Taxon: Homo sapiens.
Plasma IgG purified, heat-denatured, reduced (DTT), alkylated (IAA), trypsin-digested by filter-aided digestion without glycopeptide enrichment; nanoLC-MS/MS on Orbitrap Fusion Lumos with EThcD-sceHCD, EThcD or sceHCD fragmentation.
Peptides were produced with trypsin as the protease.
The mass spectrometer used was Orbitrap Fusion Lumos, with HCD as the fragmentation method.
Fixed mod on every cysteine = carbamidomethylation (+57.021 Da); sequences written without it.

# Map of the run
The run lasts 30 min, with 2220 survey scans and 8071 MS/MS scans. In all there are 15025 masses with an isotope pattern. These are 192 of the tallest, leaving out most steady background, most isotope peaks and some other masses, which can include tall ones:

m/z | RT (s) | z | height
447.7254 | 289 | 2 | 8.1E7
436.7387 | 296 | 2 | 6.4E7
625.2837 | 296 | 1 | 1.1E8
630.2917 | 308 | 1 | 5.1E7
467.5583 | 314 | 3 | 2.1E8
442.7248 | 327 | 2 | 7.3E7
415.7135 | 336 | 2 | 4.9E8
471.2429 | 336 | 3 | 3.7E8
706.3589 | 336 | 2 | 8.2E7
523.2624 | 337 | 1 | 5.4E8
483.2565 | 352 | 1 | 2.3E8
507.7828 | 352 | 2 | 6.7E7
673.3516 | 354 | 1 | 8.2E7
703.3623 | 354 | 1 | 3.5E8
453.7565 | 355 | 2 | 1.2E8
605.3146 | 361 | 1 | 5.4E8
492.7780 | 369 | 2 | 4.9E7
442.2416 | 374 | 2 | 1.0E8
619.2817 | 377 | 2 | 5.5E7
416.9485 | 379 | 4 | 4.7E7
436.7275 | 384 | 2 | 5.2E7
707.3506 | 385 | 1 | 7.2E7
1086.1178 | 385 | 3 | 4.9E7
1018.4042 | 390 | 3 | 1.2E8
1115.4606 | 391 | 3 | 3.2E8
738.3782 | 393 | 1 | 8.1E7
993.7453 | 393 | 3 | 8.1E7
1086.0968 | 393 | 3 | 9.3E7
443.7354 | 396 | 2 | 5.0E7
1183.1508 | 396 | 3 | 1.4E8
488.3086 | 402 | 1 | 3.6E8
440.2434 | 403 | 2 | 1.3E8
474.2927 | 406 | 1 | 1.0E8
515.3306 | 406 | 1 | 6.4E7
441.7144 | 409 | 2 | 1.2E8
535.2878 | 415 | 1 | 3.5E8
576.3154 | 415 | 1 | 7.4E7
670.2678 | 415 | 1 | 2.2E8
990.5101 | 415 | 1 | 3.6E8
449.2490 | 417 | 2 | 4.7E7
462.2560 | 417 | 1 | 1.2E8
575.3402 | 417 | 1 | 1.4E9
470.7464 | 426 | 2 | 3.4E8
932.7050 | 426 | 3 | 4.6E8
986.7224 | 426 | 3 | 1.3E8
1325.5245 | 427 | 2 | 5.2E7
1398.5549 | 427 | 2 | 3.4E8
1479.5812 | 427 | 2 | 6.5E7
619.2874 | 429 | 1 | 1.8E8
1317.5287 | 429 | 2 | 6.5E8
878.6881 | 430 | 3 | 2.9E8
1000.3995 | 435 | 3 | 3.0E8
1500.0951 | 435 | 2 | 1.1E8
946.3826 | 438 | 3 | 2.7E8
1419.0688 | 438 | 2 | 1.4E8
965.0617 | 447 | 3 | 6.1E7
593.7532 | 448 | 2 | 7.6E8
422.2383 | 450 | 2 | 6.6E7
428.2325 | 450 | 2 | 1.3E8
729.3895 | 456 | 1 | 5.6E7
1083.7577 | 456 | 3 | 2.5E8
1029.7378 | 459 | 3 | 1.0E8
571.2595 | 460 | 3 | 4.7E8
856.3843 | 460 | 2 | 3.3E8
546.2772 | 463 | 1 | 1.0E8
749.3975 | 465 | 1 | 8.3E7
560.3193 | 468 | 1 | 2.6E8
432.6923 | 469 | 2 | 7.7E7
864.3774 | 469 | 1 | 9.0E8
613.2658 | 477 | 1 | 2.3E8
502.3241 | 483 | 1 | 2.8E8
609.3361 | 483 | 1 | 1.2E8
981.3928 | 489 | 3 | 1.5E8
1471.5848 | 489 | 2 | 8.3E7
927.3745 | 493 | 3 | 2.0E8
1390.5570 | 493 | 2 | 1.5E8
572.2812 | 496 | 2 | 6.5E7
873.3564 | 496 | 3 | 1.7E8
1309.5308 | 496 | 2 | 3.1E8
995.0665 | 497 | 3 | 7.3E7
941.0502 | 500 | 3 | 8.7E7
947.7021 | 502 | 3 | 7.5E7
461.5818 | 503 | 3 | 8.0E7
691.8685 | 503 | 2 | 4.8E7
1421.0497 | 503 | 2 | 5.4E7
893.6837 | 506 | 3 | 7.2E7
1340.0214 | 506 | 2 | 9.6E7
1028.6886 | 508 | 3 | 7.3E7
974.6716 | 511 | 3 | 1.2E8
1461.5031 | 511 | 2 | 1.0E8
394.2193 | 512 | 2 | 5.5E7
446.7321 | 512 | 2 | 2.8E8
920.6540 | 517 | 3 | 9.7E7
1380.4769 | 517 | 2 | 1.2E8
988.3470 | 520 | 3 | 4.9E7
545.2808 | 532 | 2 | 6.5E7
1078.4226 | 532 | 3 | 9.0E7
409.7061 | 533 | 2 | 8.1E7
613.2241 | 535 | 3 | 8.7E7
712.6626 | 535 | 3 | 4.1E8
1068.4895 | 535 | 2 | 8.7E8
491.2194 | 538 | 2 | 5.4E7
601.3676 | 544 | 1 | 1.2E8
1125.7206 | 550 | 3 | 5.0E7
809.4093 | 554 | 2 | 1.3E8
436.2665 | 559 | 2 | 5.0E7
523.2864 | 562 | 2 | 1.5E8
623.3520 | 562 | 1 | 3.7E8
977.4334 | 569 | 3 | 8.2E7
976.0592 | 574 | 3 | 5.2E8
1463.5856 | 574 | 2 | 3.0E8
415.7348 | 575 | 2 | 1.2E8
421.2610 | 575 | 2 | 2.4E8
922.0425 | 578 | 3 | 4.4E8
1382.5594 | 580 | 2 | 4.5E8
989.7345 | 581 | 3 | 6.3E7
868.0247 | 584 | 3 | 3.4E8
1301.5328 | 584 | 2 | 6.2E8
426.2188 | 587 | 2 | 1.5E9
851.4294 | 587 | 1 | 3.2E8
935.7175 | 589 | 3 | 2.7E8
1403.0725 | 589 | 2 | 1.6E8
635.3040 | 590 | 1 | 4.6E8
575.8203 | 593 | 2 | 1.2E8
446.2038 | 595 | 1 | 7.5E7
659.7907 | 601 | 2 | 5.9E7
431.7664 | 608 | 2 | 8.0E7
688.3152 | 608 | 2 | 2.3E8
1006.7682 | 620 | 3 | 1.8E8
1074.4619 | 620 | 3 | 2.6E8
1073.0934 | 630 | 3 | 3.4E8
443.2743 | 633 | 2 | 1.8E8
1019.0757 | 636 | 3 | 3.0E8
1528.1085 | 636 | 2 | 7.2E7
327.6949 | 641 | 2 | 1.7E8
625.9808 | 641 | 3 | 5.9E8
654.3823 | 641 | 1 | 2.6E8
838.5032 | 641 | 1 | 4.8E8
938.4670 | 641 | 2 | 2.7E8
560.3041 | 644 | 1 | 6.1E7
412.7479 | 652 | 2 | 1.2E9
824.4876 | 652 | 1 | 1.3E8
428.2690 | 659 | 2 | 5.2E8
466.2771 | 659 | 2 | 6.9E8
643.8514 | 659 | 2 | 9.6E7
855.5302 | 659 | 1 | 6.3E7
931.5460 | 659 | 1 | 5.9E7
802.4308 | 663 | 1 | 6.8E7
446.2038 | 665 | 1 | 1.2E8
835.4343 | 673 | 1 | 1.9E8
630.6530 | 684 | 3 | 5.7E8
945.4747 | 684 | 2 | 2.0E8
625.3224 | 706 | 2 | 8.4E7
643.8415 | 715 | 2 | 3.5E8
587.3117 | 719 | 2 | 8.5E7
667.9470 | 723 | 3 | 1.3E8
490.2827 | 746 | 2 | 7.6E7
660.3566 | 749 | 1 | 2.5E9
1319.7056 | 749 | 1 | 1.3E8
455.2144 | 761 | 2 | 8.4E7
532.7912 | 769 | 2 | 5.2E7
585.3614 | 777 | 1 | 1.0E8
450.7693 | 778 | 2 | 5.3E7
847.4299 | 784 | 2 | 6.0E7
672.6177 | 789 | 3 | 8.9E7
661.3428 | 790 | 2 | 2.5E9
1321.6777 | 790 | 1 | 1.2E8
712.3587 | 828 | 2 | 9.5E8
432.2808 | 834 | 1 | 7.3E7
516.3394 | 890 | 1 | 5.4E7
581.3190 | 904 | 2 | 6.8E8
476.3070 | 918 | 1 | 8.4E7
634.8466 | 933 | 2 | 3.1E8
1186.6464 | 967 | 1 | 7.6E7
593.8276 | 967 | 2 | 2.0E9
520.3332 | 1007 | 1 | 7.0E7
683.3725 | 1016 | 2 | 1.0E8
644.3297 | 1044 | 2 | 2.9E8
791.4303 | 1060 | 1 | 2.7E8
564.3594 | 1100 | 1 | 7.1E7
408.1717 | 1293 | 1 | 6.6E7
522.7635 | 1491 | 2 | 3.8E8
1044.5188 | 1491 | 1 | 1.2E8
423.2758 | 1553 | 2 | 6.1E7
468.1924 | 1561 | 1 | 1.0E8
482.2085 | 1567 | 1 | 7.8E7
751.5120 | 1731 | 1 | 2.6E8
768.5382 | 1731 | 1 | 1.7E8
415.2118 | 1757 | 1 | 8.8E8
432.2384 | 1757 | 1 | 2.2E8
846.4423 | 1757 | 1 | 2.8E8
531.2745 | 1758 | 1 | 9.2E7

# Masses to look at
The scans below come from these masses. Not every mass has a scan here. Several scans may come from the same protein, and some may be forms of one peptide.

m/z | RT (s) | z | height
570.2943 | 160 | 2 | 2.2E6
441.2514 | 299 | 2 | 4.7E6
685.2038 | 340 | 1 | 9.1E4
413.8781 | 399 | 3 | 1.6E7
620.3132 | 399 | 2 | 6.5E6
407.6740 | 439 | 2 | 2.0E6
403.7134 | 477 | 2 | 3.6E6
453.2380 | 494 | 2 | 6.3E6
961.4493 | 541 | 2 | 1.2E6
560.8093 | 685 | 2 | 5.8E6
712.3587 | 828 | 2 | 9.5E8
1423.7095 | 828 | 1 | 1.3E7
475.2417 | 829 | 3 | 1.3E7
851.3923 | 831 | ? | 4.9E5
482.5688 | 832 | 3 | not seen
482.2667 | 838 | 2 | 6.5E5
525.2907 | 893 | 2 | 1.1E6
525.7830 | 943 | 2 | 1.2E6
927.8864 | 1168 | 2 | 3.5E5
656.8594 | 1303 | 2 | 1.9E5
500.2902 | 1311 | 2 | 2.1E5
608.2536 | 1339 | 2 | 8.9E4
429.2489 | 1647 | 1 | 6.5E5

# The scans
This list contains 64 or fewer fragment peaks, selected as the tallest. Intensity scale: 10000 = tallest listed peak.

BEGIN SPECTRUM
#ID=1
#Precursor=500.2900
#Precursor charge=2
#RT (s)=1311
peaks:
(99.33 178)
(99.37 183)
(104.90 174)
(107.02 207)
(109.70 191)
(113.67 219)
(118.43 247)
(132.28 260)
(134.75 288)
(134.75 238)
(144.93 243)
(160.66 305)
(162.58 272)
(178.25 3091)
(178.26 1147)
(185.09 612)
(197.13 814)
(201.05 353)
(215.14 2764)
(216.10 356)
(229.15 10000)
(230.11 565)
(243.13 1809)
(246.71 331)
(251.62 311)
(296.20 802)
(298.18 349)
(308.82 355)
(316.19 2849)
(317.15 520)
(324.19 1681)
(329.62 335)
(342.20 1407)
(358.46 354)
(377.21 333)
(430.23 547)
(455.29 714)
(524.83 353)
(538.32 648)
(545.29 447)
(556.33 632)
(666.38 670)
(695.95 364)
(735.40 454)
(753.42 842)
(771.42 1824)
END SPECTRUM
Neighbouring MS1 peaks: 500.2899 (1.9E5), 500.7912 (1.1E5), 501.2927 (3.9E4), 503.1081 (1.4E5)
ID: no reliable match

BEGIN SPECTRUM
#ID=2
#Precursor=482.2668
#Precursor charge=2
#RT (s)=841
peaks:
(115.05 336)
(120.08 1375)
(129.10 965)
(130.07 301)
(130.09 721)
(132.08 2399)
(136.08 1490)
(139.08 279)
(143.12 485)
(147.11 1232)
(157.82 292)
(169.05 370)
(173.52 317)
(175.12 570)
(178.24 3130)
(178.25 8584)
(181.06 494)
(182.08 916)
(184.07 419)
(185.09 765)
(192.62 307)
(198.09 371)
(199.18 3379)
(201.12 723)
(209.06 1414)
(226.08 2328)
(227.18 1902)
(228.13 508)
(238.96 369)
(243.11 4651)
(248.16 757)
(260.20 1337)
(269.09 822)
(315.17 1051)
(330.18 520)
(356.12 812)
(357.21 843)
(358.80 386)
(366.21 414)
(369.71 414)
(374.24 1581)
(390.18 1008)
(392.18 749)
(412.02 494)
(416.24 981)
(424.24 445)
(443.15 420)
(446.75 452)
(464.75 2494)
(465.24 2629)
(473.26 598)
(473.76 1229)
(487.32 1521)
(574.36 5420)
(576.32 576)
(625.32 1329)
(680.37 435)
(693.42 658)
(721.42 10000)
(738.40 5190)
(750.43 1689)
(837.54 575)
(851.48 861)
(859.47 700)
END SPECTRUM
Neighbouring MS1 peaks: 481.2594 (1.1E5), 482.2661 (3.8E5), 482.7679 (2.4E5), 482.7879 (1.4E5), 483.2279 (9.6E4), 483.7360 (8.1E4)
ID: QNYAILNK
Assignment confidence: 0.80
Could also be: NQYAILNK (0.05); something else (0.15)
Protein: Elongation factor G, mitochondrial (GFM1, Q96RP9), if the peptide is right
Assignments, assuming the first: 129.10 -> y1-18 | 130.09 -> y1-17 | 136.08 -> imm(Y) | 147.11 -> y1 | 226.08 -> b2-17 | 243.11 -> b2 | 357.21 -> y3-17 | 374.24 -> y3 | 473.26 -> parent-18^2+ | 473.76 -> parent-17^2+ | 487.32 -> y4 | 721.42 -> y6

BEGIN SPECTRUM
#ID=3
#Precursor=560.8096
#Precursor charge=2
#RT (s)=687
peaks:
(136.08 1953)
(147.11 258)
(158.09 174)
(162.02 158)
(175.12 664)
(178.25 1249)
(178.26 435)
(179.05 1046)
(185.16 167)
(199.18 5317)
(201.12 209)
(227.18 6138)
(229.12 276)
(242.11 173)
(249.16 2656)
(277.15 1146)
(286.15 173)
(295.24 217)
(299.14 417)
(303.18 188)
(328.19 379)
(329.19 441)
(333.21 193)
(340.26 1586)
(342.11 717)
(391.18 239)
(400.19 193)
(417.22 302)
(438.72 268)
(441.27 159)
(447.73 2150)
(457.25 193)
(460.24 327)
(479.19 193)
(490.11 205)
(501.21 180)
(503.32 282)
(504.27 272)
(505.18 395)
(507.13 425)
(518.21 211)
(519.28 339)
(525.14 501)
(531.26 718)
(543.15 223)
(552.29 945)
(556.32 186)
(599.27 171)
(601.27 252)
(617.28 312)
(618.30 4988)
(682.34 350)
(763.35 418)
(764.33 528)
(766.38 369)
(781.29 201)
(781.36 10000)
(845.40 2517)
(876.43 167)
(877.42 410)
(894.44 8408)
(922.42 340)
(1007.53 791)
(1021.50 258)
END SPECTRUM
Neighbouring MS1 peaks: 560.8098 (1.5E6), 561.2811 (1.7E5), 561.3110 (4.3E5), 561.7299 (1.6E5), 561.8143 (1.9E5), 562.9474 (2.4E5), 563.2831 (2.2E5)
ID: LLIYSNNQR
Assignment confidence: 0.99
Could also be: none
Protein: Immunoglobulin lambda variable 1-44 (IGLV1-44, P01699) (or a close relative)
Assignments: 136.08 -> imm(Y) | 158.09 -> y1-17 | 175.12 -> y1 | 199.18 -> a2 | 227.18 -> b2 | 249.16 -> internal IY-28 | 277.15 -> internal IY | 286.15 -> y2-17 | 303.18 -> y2 | 340.26 -> b3 | 391.18 -> y6^2+ | 400.19 -> y3-17 | 417.22 -> y3 | 438.72 -> y7-18^2+ | 447.73 -> y7^2+ | 479.19 -> internal YSNN | 503.32 -> b4 | 504.27 -> y8^2+ | 531.26 -> y4 | 552.29 -> parent-17^2+ | 601.27 -> y5-17 | 618.30 -> y5 | 763.35 -> y6-18 | 764.33 -> y6-17 | 781.36 -> y6 | 876.43 -> y7-18 | 877.42 -> y7-17 | 894.44 -> y7 | 1007.53 -> y8

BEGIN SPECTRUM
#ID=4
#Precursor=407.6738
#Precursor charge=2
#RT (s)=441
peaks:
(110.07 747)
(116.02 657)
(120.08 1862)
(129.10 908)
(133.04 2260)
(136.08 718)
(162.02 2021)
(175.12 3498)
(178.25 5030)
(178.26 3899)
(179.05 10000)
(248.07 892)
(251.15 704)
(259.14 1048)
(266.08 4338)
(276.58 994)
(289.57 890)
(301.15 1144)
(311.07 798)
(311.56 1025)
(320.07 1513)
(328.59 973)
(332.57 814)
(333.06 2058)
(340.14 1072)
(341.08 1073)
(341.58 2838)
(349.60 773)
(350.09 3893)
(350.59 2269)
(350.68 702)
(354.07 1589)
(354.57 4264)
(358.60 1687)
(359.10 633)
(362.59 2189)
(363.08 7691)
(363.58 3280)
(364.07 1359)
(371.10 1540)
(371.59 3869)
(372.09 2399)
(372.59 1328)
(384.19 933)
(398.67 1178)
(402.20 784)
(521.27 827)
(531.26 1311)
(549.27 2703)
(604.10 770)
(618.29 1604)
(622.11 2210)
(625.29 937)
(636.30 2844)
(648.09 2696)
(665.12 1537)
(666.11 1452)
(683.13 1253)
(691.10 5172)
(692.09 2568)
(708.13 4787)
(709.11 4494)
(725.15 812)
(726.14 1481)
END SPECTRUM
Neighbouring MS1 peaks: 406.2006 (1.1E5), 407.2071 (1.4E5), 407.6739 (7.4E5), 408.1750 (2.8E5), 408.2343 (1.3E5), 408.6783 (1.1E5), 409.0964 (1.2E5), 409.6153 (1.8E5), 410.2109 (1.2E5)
ID: KGDTFSC
Assignment confidence: 0.95
Could also be: none
Protein: Immunoglobulin heavy constant alpha 1 (IGHA1, P01876)
Assignments: 120.08 -> imm(F) | 133.04 -> imm(C(cam)) | 179.05 -> y1 | 248.07 -> y2-18 | 266.08 -> y2 | 301.15 -> b3 | 384.19 -> b4-18 | 398.67 -> parent-18^2+ | 402.20 -> b4 | 521.27 -> a5 | 531.26 -> b5-18 | 549.27 -> b5 | 618.29 -> b6-18 | 636.30 -> b6

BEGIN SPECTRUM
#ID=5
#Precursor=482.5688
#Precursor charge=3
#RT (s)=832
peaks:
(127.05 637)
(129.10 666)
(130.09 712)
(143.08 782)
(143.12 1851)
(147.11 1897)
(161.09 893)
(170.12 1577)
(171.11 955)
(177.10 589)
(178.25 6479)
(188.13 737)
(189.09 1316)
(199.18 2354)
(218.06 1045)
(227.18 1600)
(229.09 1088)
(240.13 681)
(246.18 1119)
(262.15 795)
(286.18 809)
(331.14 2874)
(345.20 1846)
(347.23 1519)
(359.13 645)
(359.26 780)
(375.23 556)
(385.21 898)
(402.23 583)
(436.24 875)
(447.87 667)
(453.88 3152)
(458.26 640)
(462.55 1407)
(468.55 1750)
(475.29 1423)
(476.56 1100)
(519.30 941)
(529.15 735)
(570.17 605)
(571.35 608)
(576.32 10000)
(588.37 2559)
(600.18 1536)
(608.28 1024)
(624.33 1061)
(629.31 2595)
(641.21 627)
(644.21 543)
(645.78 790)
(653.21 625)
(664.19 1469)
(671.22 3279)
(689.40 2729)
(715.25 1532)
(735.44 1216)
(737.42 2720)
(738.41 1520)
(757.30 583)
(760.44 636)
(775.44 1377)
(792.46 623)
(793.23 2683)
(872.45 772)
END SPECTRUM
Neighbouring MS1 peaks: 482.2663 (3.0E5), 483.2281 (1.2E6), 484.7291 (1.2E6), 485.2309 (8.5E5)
ID: STSESTAALGCLVK, carrying a sodium ion in place of a proton (+21.982 Da) at an undetermined site
Assignment confidence: 0.90
Could also be: none
Protein: Immunoglobulin heavy constant gamma 2 (IGHG2, P01859) (or a close relative)
Assignments: 129.10 -> y1-18 | 130.09 -> y1-17 | 147.11 -> y1 | 161.09 -> a2 | 189.09 -> b2 | 246.18 -> y2 | 331.14 -> internal LGC | 345.20 -> y6^2+ | 359.26 -> y3 | 476.56 -> parent-18^3+ | 519.30 -> y4 | 576.32 -> y5 | 629.31 -> y12^2+ | 689.40 -> y6 | 757.30 -> b8 | 760.44 -> y7

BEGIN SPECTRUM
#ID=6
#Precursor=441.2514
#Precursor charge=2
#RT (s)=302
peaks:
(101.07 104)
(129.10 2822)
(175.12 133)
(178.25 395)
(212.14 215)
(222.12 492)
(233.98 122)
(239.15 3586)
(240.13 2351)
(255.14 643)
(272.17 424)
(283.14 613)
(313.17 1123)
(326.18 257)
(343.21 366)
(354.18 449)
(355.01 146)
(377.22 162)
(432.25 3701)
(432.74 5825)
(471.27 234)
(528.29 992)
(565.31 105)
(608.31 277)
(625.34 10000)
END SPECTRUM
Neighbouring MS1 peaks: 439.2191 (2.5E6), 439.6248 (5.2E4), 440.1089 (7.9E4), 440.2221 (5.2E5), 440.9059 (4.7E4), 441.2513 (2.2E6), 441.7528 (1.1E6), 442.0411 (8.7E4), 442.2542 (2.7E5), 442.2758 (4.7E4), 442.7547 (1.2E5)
ID: QKPGQAPR
Assignment confidence: 0.99
Could also be: none
Protein: Immunoglobulin kappa variable 3-20 (IGKV3-20, P01619) (or a close relative)
Assignments: 101.07 -> a1 | 175.12 -> y1 | 239.15 -> b2-18 | 240.13 -> b2-17 | 255.14 -> y2-17 | 272.17 -> y2 | 283.14 -> internal PGQ | 313.17 -> y6^2+ | 326.18 -> y3-17 | 343.21 -> y3 | 354.18 -> internal PGQA | 377.22 -> y7^2+ | 432.25 -> parent-18^2+ | 432.74 -> parent-17^2+ | 471.27 -> y4 | 528.29 -> y5 | 608.31 -> y6-17 | 625.34 -> y6

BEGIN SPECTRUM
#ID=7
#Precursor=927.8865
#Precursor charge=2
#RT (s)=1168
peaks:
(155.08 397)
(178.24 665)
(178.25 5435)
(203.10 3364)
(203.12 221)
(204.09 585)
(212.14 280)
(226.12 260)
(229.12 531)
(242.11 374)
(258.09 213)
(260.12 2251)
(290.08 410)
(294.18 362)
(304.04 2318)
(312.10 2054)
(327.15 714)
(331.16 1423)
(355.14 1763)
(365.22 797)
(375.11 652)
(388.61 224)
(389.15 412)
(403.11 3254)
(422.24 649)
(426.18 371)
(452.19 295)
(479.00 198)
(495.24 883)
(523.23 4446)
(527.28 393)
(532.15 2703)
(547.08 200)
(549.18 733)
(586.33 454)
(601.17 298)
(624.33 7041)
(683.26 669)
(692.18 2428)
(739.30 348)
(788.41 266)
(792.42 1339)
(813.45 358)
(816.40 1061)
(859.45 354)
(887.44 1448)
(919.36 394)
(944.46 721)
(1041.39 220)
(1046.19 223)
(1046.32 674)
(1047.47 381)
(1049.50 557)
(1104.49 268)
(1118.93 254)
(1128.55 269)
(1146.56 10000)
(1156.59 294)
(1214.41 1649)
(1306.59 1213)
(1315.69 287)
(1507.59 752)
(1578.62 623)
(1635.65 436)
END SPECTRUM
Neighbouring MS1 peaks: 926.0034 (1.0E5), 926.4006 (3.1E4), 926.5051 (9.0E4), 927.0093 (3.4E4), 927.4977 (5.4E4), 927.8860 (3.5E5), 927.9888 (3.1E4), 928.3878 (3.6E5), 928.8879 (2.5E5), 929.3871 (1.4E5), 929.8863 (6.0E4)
ID: CCVECPPCPAPPVAGPS
Assignment confidence: 0.99
Could also be: none
Protein: Immunoglobulin heavy constant gamma 2 (IGHG2, P01859)
Assignments: 203.10 -> y2 | 226.12 -> internal AGP | 242.11 -> y3-18 | 260.12 -> y3 | 294.18 -> internal PPV | 331.16 -> y4 | 355.14 -> internal CPP | 365.22 -> internal APPV | 389.15 -> internal CVE | 422.24 -> internal PPVAG | 426.18 -> internal PCPA | 452.19 -> internal PPCP | 523.23 -> internal PPCPA | 527.28 -> y6 | 549.18 -> b4 | 624.33 -> y7 | 792.42 -> y9 | 919.36 -> parent-17^2+ | 1049.50 -> y11 | 1128.55 -> y12-18 | 1146.56 -> y12 | 1306.59 -> y13

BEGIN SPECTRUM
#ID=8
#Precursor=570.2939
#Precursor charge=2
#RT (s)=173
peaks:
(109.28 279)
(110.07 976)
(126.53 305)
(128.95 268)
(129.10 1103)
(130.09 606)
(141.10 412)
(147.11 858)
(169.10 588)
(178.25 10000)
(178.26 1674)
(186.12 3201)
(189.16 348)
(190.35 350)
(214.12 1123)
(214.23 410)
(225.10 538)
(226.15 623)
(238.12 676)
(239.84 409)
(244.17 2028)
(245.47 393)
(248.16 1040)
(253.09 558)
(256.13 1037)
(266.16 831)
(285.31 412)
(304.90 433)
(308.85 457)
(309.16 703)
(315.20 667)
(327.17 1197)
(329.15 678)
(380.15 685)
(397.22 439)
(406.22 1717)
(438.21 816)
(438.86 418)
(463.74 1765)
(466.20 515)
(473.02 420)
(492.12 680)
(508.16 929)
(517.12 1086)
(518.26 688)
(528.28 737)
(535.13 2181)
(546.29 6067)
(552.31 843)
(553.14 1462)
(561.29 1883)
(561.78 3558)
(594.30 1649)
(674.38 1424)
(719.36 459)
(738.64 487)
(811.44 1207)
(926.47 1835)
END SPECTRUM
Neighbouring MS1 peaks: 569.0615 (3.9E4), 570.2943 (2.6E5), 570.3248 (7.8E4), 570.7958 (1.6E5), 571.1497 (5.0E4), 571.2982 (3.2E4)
ID: NVDHKPSNTK
Assignment confidence: 0.99
Could also be: none
Protein: Immunoglobulin heavy constant gamma 2 (IGHG2, P01859) (or a close relative)
Assignments: 110.07 -> imm(H) | 129.10 -> y1-18 | 130.09 -> y1-17 | 147.11 -> y1 | 186.12 -> a2 | 214.12 -> b2 | 225.10 -> internal DH-28 | 226.15 -> internal KP | 248.16 -> y2 | 253.09 -> internal DH | 266.16 -> internal HK | 329.15 -> b3 | 397.22 -> y7-18^2+ | 406.22 -> y7^2+ | 438.21 -> b8-17^2+ | 463.74 -> y8^2+ | 466.20 -> b4 | 528.28 -> y5-18 | 546.29 -> y5 | 561.29 -> parent-18^2+ | 561.78 -> parent-17^2+ | 594.30 -> b5 | 674.38 -> y6 | 811.44 -> y7 | 926.47 -> y8

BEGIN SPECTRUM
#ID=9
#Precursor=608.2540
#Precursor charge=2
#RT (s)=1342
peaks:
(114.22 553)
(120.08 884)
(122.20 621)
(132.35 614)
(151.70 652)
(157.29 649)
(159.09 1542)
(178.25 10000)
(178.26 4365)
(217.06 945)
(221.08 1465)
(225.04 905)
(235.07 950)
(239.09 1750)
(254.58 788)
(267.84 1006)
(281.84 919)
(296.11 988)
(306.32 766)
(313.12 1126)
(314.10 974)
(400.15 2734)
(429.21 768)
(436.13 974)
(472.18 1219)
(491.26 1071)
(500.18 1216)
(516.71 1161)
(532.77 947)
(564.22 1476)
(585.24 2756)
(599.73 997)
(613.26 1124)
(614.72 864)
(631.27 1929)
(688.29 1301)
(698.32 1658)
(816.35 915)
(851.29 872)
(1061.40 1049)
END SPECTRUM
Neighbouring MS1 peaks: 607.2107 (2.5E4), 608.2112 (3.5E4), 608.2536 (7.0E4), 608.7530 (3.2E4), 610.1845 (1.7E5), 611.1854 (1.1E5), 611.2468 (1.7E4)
ID: ESDWLGQSM(+15.99)F
Assignment confidence: 0.99
Could also be: none
Protein: Immunoglobulin heavy constant mu (IGHM, P01871)
Assignments: 120.08 -> imm(F) | 159.09 -> imm(W) | 313.12 -> y2 | 314.10 -> b3-18 | 400.15 -> y3 | 500.18 -> b4-18 | 585.24 -> y5 | 599.73 -> parent-17^2+ | 613.26 -> b5-18 | 631.27 -> b5 | 688.29 -> b6 | 698.32 -> y6 | 816.35 -> b7

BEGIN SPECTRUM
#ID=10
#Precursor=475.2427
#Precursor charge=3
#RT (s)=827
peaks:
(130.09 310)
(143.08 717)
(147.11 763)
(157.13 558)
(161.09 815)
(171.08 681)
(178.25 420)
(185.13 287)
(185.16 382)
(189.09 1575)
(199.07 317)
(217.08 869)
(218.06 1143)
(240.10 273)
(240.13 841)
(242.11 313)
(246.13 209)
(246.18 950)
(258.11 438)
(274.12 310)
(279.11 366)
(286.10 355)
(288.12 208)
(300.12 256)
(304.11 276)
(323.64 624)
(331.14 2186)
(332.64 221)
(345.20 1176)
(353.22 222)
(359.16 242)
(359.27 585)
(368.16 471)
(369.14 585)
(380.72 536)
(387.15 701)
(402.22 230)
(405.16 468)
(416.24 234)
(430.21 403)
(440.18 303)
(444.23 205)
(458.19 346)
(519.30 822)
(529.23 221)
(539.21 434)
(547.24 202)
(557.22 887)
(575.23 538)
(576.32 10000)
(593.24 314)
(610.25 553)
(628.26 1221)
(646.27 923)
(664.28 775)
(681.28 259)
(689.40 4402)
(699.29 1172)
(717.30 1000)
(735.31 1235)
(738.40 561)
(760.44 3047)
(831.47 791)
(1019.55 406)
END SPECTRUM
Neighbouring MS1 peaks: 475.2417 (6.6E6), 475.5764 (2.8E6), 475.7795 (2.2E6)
Relative to scan 5, the neutral mass is about 21.98 Da lighter. The peaks in common include that scan's y1, y2, y3, y4, y5, y6, y6^2+ and y7. Shifted by that mass: that scan's b8 to 735.31.
ID: STSESTAALGCLVK
Assignment confidence: 0.99
Could also be: none
Protein: Immunoglobulin heavy constant gamma 2 (IGHG2, P01859) (or a close relative)
Assignments: 130.09 -> y1-17 | 143.08 -> internal AA | 147.11 -> y1 | 157.13 -> internal AL-28 | 161.09 -> a2 | 171.08 -> b2-18 | 185.13 -> internal AL | 189.09 -> b2 | 199.07 -> internal SE-18 | 217.08 -> internal SE | 218.06 -> internal GC | 246.13 -> internal CL-28 | 246.18 -> y2 | 258.11 -> b3-18 | 274.12 -> internal CL | 286.10 -> internal SES-18 | 304.11 -> internal SES | 331.14 -> internal LGC | 345.20 -> y6^2+ | 359.27 -> y3 | 380.72 -> y7^2+ | 387.15 -> b4-18 | 405.16 -> b4 | 416.24 -> y8^2+ | 430.21 -> internal GCLV | 444.23 -> internal LGCL | 519.30 -> y4 | 575.23 -> b6-18 | 576.32 -> y5 | 593.24 -> b6 | 646.27 -> b7-18 | 664.28 -> b7 | 689.40 -> y6 | 717.30 -> b8-18 | 735.31 -> b8 | 760.44 -> y7 | 831.47 -> y8 | 1019.55 -> y10

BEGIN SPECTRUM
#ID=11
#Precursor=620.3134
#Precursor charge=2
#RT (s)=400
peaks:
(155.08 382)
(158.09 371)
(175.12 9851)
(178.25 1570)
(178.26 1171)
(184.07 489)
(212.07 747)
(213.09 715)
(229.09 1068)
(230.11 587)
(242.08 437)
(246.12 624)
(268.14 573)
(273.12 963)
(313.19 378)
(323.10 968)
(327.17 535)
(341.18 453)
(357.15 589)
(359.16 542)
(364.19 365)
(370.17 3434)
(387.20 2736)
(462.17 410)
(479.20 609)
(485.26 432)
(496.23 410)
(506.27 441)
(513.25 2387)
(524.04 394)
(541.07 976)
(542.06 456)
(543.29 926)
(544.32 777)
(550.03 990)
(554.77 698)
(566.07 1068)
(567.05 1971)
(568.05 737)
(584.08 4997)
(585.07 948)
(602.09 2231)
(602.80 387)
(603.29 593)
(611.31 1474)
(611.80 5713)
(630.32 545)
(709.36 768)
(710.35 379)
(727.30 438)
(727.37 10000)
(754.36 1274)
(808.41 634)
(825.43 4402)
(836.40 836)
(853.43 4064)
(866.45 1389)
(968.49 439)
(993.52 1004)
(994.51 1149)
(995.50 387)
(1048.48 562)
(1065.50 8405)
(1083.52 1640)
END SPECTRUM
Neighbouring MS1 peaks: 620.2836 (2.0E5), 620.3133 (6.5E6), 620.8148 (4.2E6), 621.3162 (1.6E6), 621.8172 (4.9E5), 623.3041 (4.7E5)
ID: NNQRPSGVPDR
Assignment confidence: 0.99
Could also be: none
Protein: Immunoglobulin lambda variable 1-44 (IGLV1-44, P01699) (or a close relative)
Assignments: 158.09 -> y1-17 | 175.12 -> y1 | 212.07 -> b2-17 | 213.09 -> internal PD | 229.09 -> b2 | 273.12 -> y2-17 | 341.18 -> internal PSGV | 357.15 -> b3 | 364.19 -> y7^2+ | 370.17 -> y3-17 | 387.20 -> y3 | 485.26 -> a4 | 496.23 -> b4-17 | 506.27 -> y9^2+ | 513.25 -> b4 | 543.29 -> y5 | 554.77 -> y10-17^2+ | 611.31 -> parent-18^2+ | 611.80 -> parent-17^2+ | 630.32 -> y6 | 709.36 -> y7-18 | 710.35 -> y7-17 | 727.37 -> y7 | 754.36 -> b7 | 825.43 -> a8 | 836.40 -> b8-17 | 853.43 -> b8 | 866.45 -> y8-17 | 993.52 -> y9-18 | 994.51 -> y9-17 | 1048.48 -> b10-17 | 1065.50 -> b10

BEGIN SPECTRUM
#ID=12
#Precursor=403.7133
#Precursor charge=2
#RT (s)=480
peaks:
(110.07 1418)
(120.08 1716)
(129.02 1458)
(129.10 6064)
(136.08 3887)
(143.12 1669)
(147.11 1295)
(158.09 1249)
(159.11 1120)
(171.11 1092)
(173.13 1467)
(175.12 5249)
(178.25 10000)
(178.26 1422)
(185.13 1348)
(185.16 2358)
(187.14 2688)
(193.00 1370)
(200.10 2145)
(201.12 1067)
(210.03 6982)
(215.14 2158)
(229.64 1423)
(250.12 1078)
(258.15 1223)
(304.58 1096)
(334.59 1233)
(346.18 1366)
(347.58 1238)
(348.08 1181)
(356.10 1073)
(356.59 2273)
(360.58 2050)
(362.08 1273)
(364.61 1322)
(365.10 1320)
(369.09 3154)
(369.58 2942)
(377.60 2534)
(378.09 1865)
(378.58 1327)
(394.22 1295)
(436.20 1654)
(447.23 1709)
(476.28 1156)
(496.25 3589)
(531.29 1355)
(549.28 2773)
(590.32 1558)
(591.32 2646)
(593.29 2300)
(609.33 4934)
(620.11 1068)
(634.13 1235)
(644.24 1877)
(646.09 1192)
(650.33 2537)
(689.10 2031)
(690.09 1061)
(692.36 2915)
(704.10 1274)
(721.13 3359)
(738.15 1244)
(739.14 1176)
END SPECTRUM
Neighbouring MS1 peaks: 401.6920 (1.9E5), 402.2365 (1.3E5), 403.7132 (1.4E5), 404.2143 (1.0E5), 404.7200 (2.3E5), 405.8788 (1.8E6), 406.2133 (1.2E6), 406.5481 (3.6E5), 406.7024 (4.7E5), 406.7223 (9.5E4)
ID: no reliable match

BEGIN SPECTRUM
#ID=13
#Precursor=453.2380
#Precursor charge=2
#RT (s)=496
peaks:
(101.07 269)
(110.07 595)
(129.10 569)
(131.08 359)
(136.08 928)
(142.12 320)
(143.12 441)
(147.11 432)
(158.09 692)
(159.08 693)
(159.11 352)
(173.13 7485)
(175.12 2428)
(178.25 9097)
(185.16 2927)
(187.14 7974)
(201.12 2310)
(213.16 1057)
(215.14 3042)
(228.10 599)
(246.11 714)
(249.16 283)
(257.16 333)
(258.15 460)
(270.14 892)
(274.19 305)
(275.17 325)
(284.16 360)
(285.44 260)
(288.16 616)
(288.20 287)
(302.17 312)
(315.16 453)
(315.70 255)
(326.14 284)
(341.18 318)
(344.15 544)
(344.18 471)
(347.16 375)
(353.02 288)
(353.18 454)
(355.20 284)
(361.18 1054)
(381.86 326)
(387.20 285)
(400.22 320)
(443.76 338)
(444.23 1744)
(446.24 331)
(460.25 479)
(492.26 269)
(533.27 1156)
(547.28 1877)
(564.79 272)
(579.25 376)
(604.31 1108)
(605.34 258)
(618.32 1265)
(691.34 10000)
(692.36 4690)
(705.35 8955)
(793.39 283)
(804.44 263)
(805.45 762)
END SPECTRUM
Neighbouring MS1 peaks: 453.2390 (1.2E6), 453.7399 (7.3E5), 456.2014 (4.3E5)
ID: TLSASVGDR
Assignment confidence: 0.99
Could also be: none
Protein: Immunoglobulin kappa light chain (P0DOX7) (or a close relative)
Assignments: 158.09 -> y1-17 | 175.12 -> y1 | 187.14 -> a2 | 215.14 -> b2 | 228.10 -> internal SAS-18 | 246.11 -> internal SAS | 258.15 -> internal ASV | 284.16 -> b3-18 | 302.17 -> b3 | 347.16 -> y3 | 355.20 -> b4-18 | 444.23 -> parent-18^2+ | 446.24 -> y4 | 533.27 -> y5 | 604.31 -> y6 | 691.34 -> y7

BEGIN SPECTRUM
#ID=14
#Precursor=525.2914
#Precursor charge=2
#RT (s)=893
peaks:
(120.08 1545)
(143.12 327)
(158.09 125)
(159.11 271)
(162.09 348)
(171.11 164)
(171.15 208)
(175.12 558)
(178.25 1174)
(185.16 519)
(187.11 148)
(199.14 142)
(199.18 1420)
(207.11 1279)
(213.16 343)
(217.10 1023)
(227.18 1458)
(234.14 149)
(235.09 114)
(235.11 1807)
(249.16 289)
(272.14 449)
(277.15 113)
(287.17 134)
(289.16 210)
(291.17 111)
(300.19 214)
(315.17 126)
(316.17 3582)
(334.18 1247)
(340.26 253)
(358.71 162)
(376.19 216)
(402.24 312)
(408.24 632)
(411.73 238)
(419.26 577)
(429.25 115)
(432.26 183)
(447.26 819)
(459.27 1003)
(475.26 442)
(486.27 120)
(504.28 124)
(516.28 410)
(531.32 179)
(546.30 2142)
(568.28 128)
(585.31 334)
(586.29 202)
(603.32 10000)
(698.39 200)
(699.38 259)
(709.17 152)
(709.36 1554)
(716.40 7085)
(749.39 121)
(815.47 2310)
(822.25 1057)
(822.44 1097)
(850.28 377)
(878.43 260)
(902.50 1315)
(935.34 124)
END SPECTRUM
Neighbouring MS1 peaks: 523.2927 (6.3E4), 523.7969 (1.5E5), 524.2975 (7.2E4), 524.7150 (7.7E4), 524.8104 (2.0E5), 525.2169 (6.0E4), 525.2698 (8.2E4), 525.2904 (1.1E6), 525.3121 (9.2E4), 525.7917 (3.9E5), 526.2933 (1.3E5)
ID: FSVLGSGLNR
Assignment confidence: 0.99
Could also be: none
Protein: Immunoglobulin lambda variable 9-49 (IGLV9-49, A0A0B4J1Y8)
Assignments: 120.08 -> imm(F) | 143.12 -> internal LG-28 | 158.09 -> y1-17 | 159.11 -> internal SV-28 | 171.11 -> internal LG | 175.12 -> y1 | 185.16 -> internal VL-28 | 187.11 -> internal SV | 207.11 -> a2 | 213.16 -> internal VL | 217.10 -> b2-18 | 235.11 -> b2 | 272.14 -> y2-17 | 289.16 -> y2 | 300.19 -> internal SVL | 315.17 -> internal LGSG | 316.17 -> b3-18 | 334.18 -> b3 | 358.71 -> y7^2+ | 402.24 -> y3 | 408.24 -> y8^2+ | 419.26 -> a4 | 429.25 -> b4-18 | 447.26 -> b4 | 459.27 -> y4 | 486.27 -> b5-18 | 504.28 -> b5 | 516.28 -> parent-18^2+ | 546.30 -> y5 | 585.31 -> y6-18 | 586.29 -> y6-17 | 603.32 -> y6 | 698.39 -> y7-18 | 699.38 -> y7-17 | 716.40 -> y7 | 815.47 -> y8 | 902.50 -> y9

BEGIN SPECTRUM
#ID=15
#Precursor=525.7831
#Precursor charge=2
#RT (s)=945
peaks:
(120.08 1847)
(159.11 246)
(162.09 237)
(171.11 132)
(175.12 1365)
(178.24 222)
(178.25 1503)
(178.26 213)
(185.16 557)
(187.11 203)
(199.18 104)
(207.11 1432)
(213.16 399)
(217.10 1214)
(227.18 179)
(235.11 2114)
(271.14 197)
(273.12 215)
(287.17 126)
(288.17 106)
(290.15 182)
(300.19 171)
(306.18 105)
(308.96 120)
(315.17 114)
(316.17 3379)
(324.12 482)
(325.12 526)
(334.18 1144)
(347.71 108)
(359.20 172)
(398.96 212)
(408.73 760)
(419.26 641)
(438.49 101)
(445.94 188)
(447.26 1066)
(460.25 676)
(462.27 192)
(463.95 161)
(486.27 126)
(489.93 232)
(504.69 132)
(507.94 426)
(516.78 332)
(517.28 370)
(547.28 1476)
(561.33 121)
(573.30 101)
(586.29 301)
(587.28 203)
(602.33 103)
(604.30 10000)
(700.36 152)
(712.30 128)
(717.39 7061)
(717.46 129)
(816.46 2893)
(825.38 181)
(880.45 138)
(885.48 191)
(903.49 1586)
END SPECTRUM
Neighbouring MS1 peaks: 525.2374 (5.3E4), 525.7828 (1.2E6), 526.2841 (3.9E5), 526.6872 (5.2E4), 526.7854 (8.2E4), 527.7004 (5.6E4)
Relative to scan 14, this peptide measures about 0.98 Da heavier. The peaks in common include that scan's b2, b3, b4 and y1. Shifted by that mass: that scan's y2 to 290.15, y4 to 460.25, y5 to 547.28, y6 to 604.30, y7 to 717.39.
ID: FSVLGSGLN(+0.98)R
Assignment confidence: 0.99
Could also be: none
Protein: Immunoglobulin lambda variable 9-49 (IGLV9-49, A0A0B4J1Y8)
Assignments: 120.08 -> imm(F) | 159.11 -> internal SV-28 | 171.11 -> internal LG | 175.12 -> y1 | 185.16 -> internal VL-28 | 187.11 -> internal SV | 207.11 -> a2 | 213.16 -> internal VL | 217.10 -> b2-18 | 235.11 -> b2 | 273.12 -> y2-17 | 290.15 -> y2 | 300.19 -> internal SVL | 306.18 -> a3 | 315.17 -> internal LGSG | 316.17 -> b3-18 | 334.18 -> b3 | 359.20 -> y7^2+ | 408.73 -> y8^2+ | 419.26 -> a4 | 447.26 -> b4 | 460.25 -> y4 | 486.27 -> b5-18 | 516.78 -> parent-18^2+ | 517.28 -> parent-18^2+ M+1 | 547.28 -> y5 | 573.30 -> b6-18 | 586.29 -> y6-18 | 587.28 -> y6-17 | 604.30 -> y6 | 700.36 -> y7-17 | 717.39 -> y7 | 816.46 -> y8 | 885.48 -> y9-18 | 903.49 -> y9

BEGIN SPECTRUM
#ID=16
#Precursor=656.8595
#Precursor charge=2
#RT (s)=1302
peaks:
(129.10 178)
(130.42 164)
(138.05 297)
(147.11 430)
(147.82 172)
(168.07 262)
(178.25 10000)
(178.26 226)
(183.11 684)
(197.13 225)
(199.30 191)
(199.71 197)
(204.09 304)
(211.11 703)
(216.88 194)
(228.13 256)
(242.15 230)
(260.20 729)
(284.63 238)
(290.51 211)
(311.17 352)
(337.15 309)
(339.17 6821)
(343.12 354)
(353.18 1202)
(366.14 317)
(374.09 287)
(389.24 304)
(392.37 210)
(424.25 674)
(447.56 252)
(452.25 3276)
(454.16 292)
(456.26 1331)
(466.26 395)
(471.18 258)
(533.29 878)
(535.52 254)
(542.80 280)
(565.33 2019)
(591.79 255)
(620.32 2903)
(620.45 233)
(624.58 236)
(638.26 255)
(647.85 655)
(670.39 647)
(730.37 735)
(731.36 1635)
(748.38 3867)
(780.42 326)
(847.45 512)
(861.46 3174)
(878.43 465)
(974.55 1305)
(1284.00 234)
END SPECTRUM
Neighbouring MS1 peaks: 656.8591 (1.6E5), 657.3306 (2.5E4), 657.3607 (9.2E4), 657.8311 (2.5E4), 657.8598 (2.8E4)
ID: LNVPGGEIDASLK
Assignment confidence: 0.65
Could also be: something else (0.35)
Protein: Neuroblast differentiation-associated protein AHNAK (AHNAK, Q09666), if the peptide is right
Assignments: 129.10 -> y1-18 | 147.11 -> y1 | 211.11 -> b2-17 | 228.13 -> b2 | 260.20 -> y2 | 424.25 -> b4 | 533.29 -> y5 | 647.85 -> parent-18^2+ | 780.42 -> b8 | 878.43 -> b9-17

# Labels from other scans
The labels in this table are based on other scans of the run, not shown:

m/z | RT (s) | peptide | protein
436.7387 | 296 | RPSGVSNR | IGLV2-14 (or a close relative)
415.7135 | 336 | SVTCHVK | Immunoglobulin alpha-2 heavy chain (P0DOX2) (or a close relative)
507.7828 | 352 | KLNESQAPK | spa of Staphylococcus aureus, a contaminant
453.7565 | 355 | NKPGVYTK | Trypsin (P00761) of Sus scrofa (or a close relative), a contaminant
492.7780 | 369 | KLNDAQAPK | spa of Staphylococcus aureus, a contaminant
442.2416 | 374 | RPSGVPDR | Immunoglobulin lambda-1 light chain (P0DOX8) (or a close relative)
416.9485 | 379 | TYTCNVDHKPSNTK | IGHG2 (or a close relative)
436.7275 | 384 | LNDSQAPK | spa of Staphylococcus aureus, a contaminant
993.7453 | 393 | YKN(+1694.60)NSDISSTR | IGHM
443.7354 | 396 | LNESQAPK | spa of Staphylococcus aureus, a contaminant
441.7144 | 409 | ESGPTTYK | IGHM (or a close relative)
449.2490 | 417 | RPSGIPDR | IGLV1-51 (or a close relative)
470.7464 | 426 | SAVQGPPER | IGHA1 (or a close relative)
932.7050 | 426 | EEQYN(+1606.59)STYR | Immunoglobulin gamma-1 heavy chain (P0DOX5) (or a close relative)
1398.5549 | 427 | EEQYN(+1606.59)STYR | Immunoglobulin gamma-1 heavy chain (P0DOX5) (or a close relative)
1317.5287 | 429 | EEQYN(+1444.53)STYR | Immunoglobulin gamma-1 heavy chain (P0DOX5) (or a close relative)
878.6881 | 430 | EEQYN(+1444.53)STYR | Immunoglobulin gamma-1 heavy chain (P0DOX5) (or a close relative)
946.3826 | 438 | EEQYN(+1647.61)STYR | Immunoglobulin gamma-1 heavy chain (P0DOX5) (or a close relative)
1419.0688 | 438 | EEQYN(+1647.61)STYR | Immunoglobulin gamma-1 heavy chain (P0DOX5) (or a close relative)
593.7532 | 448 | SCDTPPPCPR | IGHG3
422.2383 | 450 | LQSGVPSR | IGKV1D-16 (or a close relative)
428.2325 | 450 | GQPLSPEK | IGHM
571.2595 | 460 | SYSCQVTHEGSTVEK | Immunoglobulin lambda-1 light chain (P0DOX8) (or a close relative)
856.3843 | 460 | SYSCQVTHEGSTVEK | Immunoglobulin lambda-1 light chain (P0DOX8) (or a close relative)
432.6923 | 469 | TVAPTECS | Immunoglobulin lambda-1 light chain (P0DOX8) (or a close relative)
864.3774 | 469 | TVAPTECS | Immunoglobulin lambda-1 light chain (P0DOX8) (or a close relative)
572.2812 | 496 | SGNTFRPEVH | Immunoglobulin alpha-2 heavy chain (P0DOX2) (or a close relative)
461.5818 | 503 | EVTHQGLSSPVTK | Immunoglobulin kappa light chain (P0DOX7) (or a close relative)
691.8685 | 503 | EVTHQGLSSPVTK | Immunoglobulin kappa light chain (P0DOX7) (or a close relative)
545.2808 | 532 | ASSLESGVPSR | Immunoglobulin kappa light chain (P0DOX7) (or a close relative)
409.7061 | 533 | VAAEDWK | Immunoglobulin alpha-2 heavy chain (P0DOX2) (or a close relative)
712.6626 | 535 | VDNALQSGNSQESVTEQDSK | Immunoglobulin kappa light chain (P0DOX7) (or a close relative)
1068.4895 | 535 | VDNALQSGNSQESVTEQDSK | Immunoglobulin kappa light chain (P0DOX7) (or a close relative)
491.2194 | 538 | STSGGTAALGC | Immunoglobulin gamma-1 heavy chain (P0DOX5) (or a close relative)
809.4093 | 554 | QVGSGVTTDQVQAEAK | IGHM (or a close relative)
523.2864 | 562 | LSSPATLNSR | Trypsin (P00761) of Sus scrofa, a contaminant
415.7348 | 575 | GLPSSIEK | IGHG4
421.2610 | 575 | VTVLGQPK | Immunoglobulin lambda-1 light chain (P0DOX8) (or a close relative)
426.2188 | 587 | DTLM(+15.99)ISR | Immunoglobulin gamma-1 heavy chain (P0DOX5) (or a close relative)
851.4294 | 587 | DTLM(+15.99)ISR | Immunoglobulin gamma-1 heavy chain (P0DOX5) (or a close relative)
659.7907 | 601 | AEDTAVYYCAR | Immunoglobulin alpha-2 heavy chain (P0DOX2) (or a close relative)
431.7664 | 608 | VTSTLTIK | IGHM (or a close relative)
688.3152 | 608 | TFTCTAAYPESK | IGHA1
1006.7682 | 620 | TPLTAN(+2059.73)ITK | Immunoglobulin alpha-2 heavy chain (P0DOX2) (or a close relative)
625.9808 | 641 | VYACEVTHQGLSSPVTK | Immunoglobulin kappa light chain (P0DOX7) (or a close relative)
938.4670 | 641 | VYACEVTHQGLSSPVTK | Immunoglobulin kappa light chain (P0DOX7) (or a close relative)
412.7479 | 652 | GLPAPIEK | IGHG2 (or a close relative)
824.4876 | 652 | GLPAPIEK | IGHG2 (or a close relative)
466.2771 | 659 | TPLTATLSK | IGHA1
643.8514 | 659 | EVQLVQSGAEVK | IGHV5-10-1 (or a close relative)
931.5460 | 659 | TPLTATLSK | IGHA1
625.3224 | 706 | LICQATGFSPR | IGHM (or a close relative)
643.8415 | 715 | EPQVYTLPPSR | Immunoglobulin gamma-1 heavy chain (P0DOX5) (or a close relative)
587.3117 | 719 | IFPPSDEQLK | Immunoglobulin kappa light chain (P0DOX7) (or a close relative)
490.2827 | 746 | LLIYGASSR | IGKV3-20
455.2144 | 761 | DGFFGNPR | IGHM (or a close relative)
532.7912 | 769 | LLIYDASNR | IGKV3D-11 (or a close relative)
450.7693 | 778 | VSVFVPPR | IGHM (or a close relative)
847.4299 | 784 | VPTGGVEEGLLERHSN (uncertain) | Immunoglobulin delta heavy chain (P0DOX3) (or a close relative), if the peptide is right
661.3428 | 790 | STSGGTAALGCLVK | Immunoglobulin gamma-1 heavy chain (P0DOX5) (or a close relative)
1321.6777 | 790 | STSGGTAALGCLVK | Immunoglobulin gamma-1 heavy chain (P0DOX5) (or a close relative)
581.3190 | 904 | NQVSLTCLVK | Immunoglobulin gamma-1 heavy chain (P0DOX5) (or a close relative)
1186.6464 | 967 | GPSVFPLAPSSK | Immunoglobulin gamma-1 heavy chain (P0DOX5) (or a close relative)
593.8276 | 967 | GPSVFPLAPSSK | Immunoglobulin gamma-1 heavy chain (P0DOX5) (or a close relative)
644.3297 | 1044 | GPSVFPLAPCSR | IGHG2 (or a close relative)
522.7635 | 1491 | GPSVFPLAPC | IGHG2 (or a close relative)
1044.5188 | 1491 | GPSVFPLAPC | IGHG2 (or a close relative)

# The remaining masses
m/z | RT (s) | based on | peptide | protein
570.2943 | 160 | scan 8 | NVDHKPSNTK | IGHG2 (or a close relative)
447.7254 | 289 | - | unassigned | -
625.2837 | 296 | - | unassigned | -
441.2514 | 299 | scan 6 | QKPGQAPR | IGKV3-20 (or a close relative)
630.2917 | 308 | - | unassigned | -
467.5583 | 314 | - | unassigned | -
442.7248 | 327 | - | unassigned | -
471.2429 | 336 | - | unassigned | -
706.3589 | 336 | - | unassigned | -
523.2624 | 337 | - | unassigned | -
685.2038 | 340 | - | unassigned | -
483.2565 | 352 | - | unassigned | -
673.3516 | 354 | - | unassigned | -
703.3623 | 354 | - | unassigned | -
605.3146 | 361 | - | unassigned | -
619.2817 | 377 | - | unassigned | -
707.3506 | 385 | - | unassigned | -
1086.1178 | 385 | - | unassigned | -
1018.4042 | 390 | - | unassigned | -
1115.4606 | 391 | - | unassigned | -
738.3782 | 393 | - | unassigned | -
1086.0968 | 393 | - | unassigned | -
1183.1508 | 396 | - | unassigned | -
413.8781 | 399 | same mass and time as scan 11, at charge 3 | NNQRPSGVPDR | IGLV1-44 (or a close relative)
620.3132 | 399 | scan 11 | NNQRPSGVPDR | IGLV1-44 (or a close relative)
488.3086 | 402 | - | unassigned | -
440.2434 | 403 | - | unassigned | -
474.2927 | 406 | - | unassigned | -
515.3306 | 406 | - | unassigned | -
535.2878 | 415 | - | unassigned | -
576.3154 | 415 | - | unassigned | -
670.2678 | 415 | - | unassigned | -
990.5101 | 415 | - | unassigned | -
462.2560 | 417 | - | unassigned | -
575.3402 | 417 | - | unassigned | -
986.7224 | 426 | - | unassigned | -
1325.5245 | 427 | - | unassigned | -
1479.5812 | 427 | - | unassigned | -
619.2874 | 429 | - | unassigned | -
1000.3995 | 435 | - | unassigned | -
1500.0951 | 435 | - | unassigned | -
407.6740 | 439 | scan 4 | KGDTFSC | IGHA1
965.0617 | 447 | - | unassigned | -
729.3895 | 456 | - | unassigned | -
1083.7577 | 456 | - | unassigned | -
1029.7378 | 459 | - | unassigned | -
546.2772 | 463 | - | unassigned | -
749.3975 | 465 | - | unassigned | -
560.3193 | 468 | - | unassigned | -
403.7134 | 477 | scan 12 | unassigned | -
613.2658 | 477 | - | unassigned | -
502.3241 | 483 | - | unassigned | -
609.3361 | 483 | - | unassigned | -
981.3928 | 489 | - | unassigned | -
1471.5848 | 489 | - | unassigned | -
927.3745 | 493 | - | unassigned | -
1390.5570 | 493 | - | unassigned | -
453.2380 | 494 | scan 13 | TLSASVGDR | Immunoglobulin kappa light chain (P0DOX7) (or a close relative)
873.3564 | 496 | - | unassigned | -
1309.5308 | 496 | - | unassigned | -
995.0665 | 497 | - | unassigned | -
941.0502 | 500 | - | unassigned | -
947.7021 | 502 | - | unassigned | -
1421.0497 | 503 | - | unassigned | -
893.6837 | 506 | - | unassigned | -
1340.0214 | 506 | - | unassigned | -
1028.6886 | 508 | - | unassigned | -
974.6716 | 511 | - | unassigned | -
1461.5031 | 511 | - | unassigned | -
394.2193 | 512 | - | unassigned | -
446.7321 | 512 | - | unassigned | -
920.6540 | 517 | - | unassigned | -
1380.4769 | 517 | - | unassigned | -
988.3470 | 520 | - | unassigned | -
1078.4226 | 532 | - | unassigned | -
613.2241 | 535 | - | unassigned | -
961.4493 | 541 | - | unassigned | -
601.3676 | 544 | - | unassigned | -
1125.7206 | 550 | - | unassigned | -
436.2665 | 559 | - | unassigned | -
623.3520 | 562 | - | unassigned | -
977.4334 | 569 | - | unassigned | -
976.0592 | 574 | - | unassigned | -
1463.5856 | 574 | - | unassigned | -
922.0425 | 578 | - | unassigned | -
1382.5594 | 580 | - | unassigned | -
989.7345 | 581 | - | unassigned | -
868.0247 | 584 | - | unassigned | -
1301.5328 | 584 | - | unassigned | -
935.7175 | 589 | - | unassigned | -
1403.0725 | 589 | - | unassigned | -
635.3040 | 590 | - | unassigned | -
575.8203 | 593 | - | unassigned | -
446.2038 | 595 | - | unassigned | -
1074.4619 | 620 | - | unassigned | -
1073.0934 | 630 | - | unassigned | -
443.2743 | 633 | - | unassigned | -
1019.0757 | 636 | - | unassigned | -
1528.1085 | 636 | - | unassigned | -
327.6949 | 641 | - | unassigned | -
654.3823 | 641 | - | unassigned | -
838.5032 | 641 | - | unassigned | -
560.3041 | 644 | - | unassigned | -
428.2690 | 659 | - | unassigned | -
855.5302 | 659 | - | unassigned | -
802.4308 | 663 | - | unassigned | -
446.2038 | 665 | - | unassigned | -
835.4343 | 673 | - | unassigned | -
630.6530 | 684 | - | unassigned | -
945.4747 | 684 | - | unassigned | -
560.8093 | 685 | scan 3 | LLIYSNNQR | IGLV1-44 (or a close relative)
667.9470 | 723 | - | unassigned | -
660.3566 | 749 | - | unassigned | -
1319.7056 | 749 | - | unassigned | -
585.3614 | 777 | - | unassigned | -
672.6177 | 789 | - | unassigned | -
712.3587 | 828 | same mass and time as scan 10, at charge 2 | STSESTAALGCLVK | IGHG2 (or a close relative)
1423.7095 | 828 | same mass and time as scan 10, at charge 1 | STSESTAALGCLVK | IGHG2 (or a close relative)
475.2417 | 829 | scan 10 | STSESTAALGCLVK | IGHG2 (or a close relative)
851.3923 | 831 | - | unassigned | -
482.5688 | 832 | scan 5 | STSESTAALGCLVK and a sodium ion in place of a proton (+21.982 Da), position not fixed by the fragments | IGHG2 (or a close relative)
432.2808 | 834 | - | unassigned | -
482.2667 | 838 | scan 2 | QNYAILNK (uncertain) | GFM1, if the peptide is right
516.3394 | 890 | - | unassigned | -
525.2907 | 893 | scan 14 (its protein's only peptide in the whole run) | FSVLGSGLNR | IGLV9-49 (rests on one peptide)
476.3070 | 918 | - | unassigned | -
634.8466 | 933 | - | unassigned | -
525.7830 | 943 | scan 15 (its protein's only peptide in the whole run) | FSVLGSGLN(+0.98)R | IGLV9-49 (rests on one peptide)
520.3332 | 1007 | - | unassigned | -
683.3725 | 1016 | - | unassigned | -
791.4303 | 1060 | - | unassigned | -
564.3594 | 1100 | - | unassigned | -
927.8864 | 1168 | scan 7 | CCVECPPCPAPPVAGPS | IGHG2
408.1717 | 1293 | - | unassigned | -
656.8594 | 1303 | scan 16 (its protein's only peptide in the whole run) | LNVPGGEIDASLK (uncertain) | AHNAK, if the peptide is right (rests on one peptide)
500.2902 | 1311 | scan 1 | unassigned | -
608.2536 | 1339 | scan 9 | ESDWLGQSM(+15.99)F | IGHM
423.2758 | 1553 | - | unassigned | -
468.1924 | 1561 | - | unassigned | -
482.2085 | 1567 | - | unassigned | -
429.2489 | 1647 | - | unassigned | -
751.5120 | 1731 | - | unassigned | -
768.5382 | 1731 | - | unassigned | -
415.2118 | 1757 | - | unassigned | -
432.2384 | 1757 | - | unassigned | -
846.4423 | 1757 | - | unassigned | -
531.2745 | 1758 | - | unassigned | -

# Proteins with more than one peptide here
- Scans 3 and 11: 2 peptides of Immunoglobulin lambda variable 1-44 (IGLV1-44, P01699). These scans cover residues 66-81 of its 117 residues. Each could also come from a close relative.
- Scans 5, 7, 8 and 10: 3 peptides of Immunoglobulin heavy constant gamma 2 (IGHG2, P01859). These scans cover residues 17-30, 84-93 and 102-118 of its 395 residues. 2 of the peptides could also come from a close relative.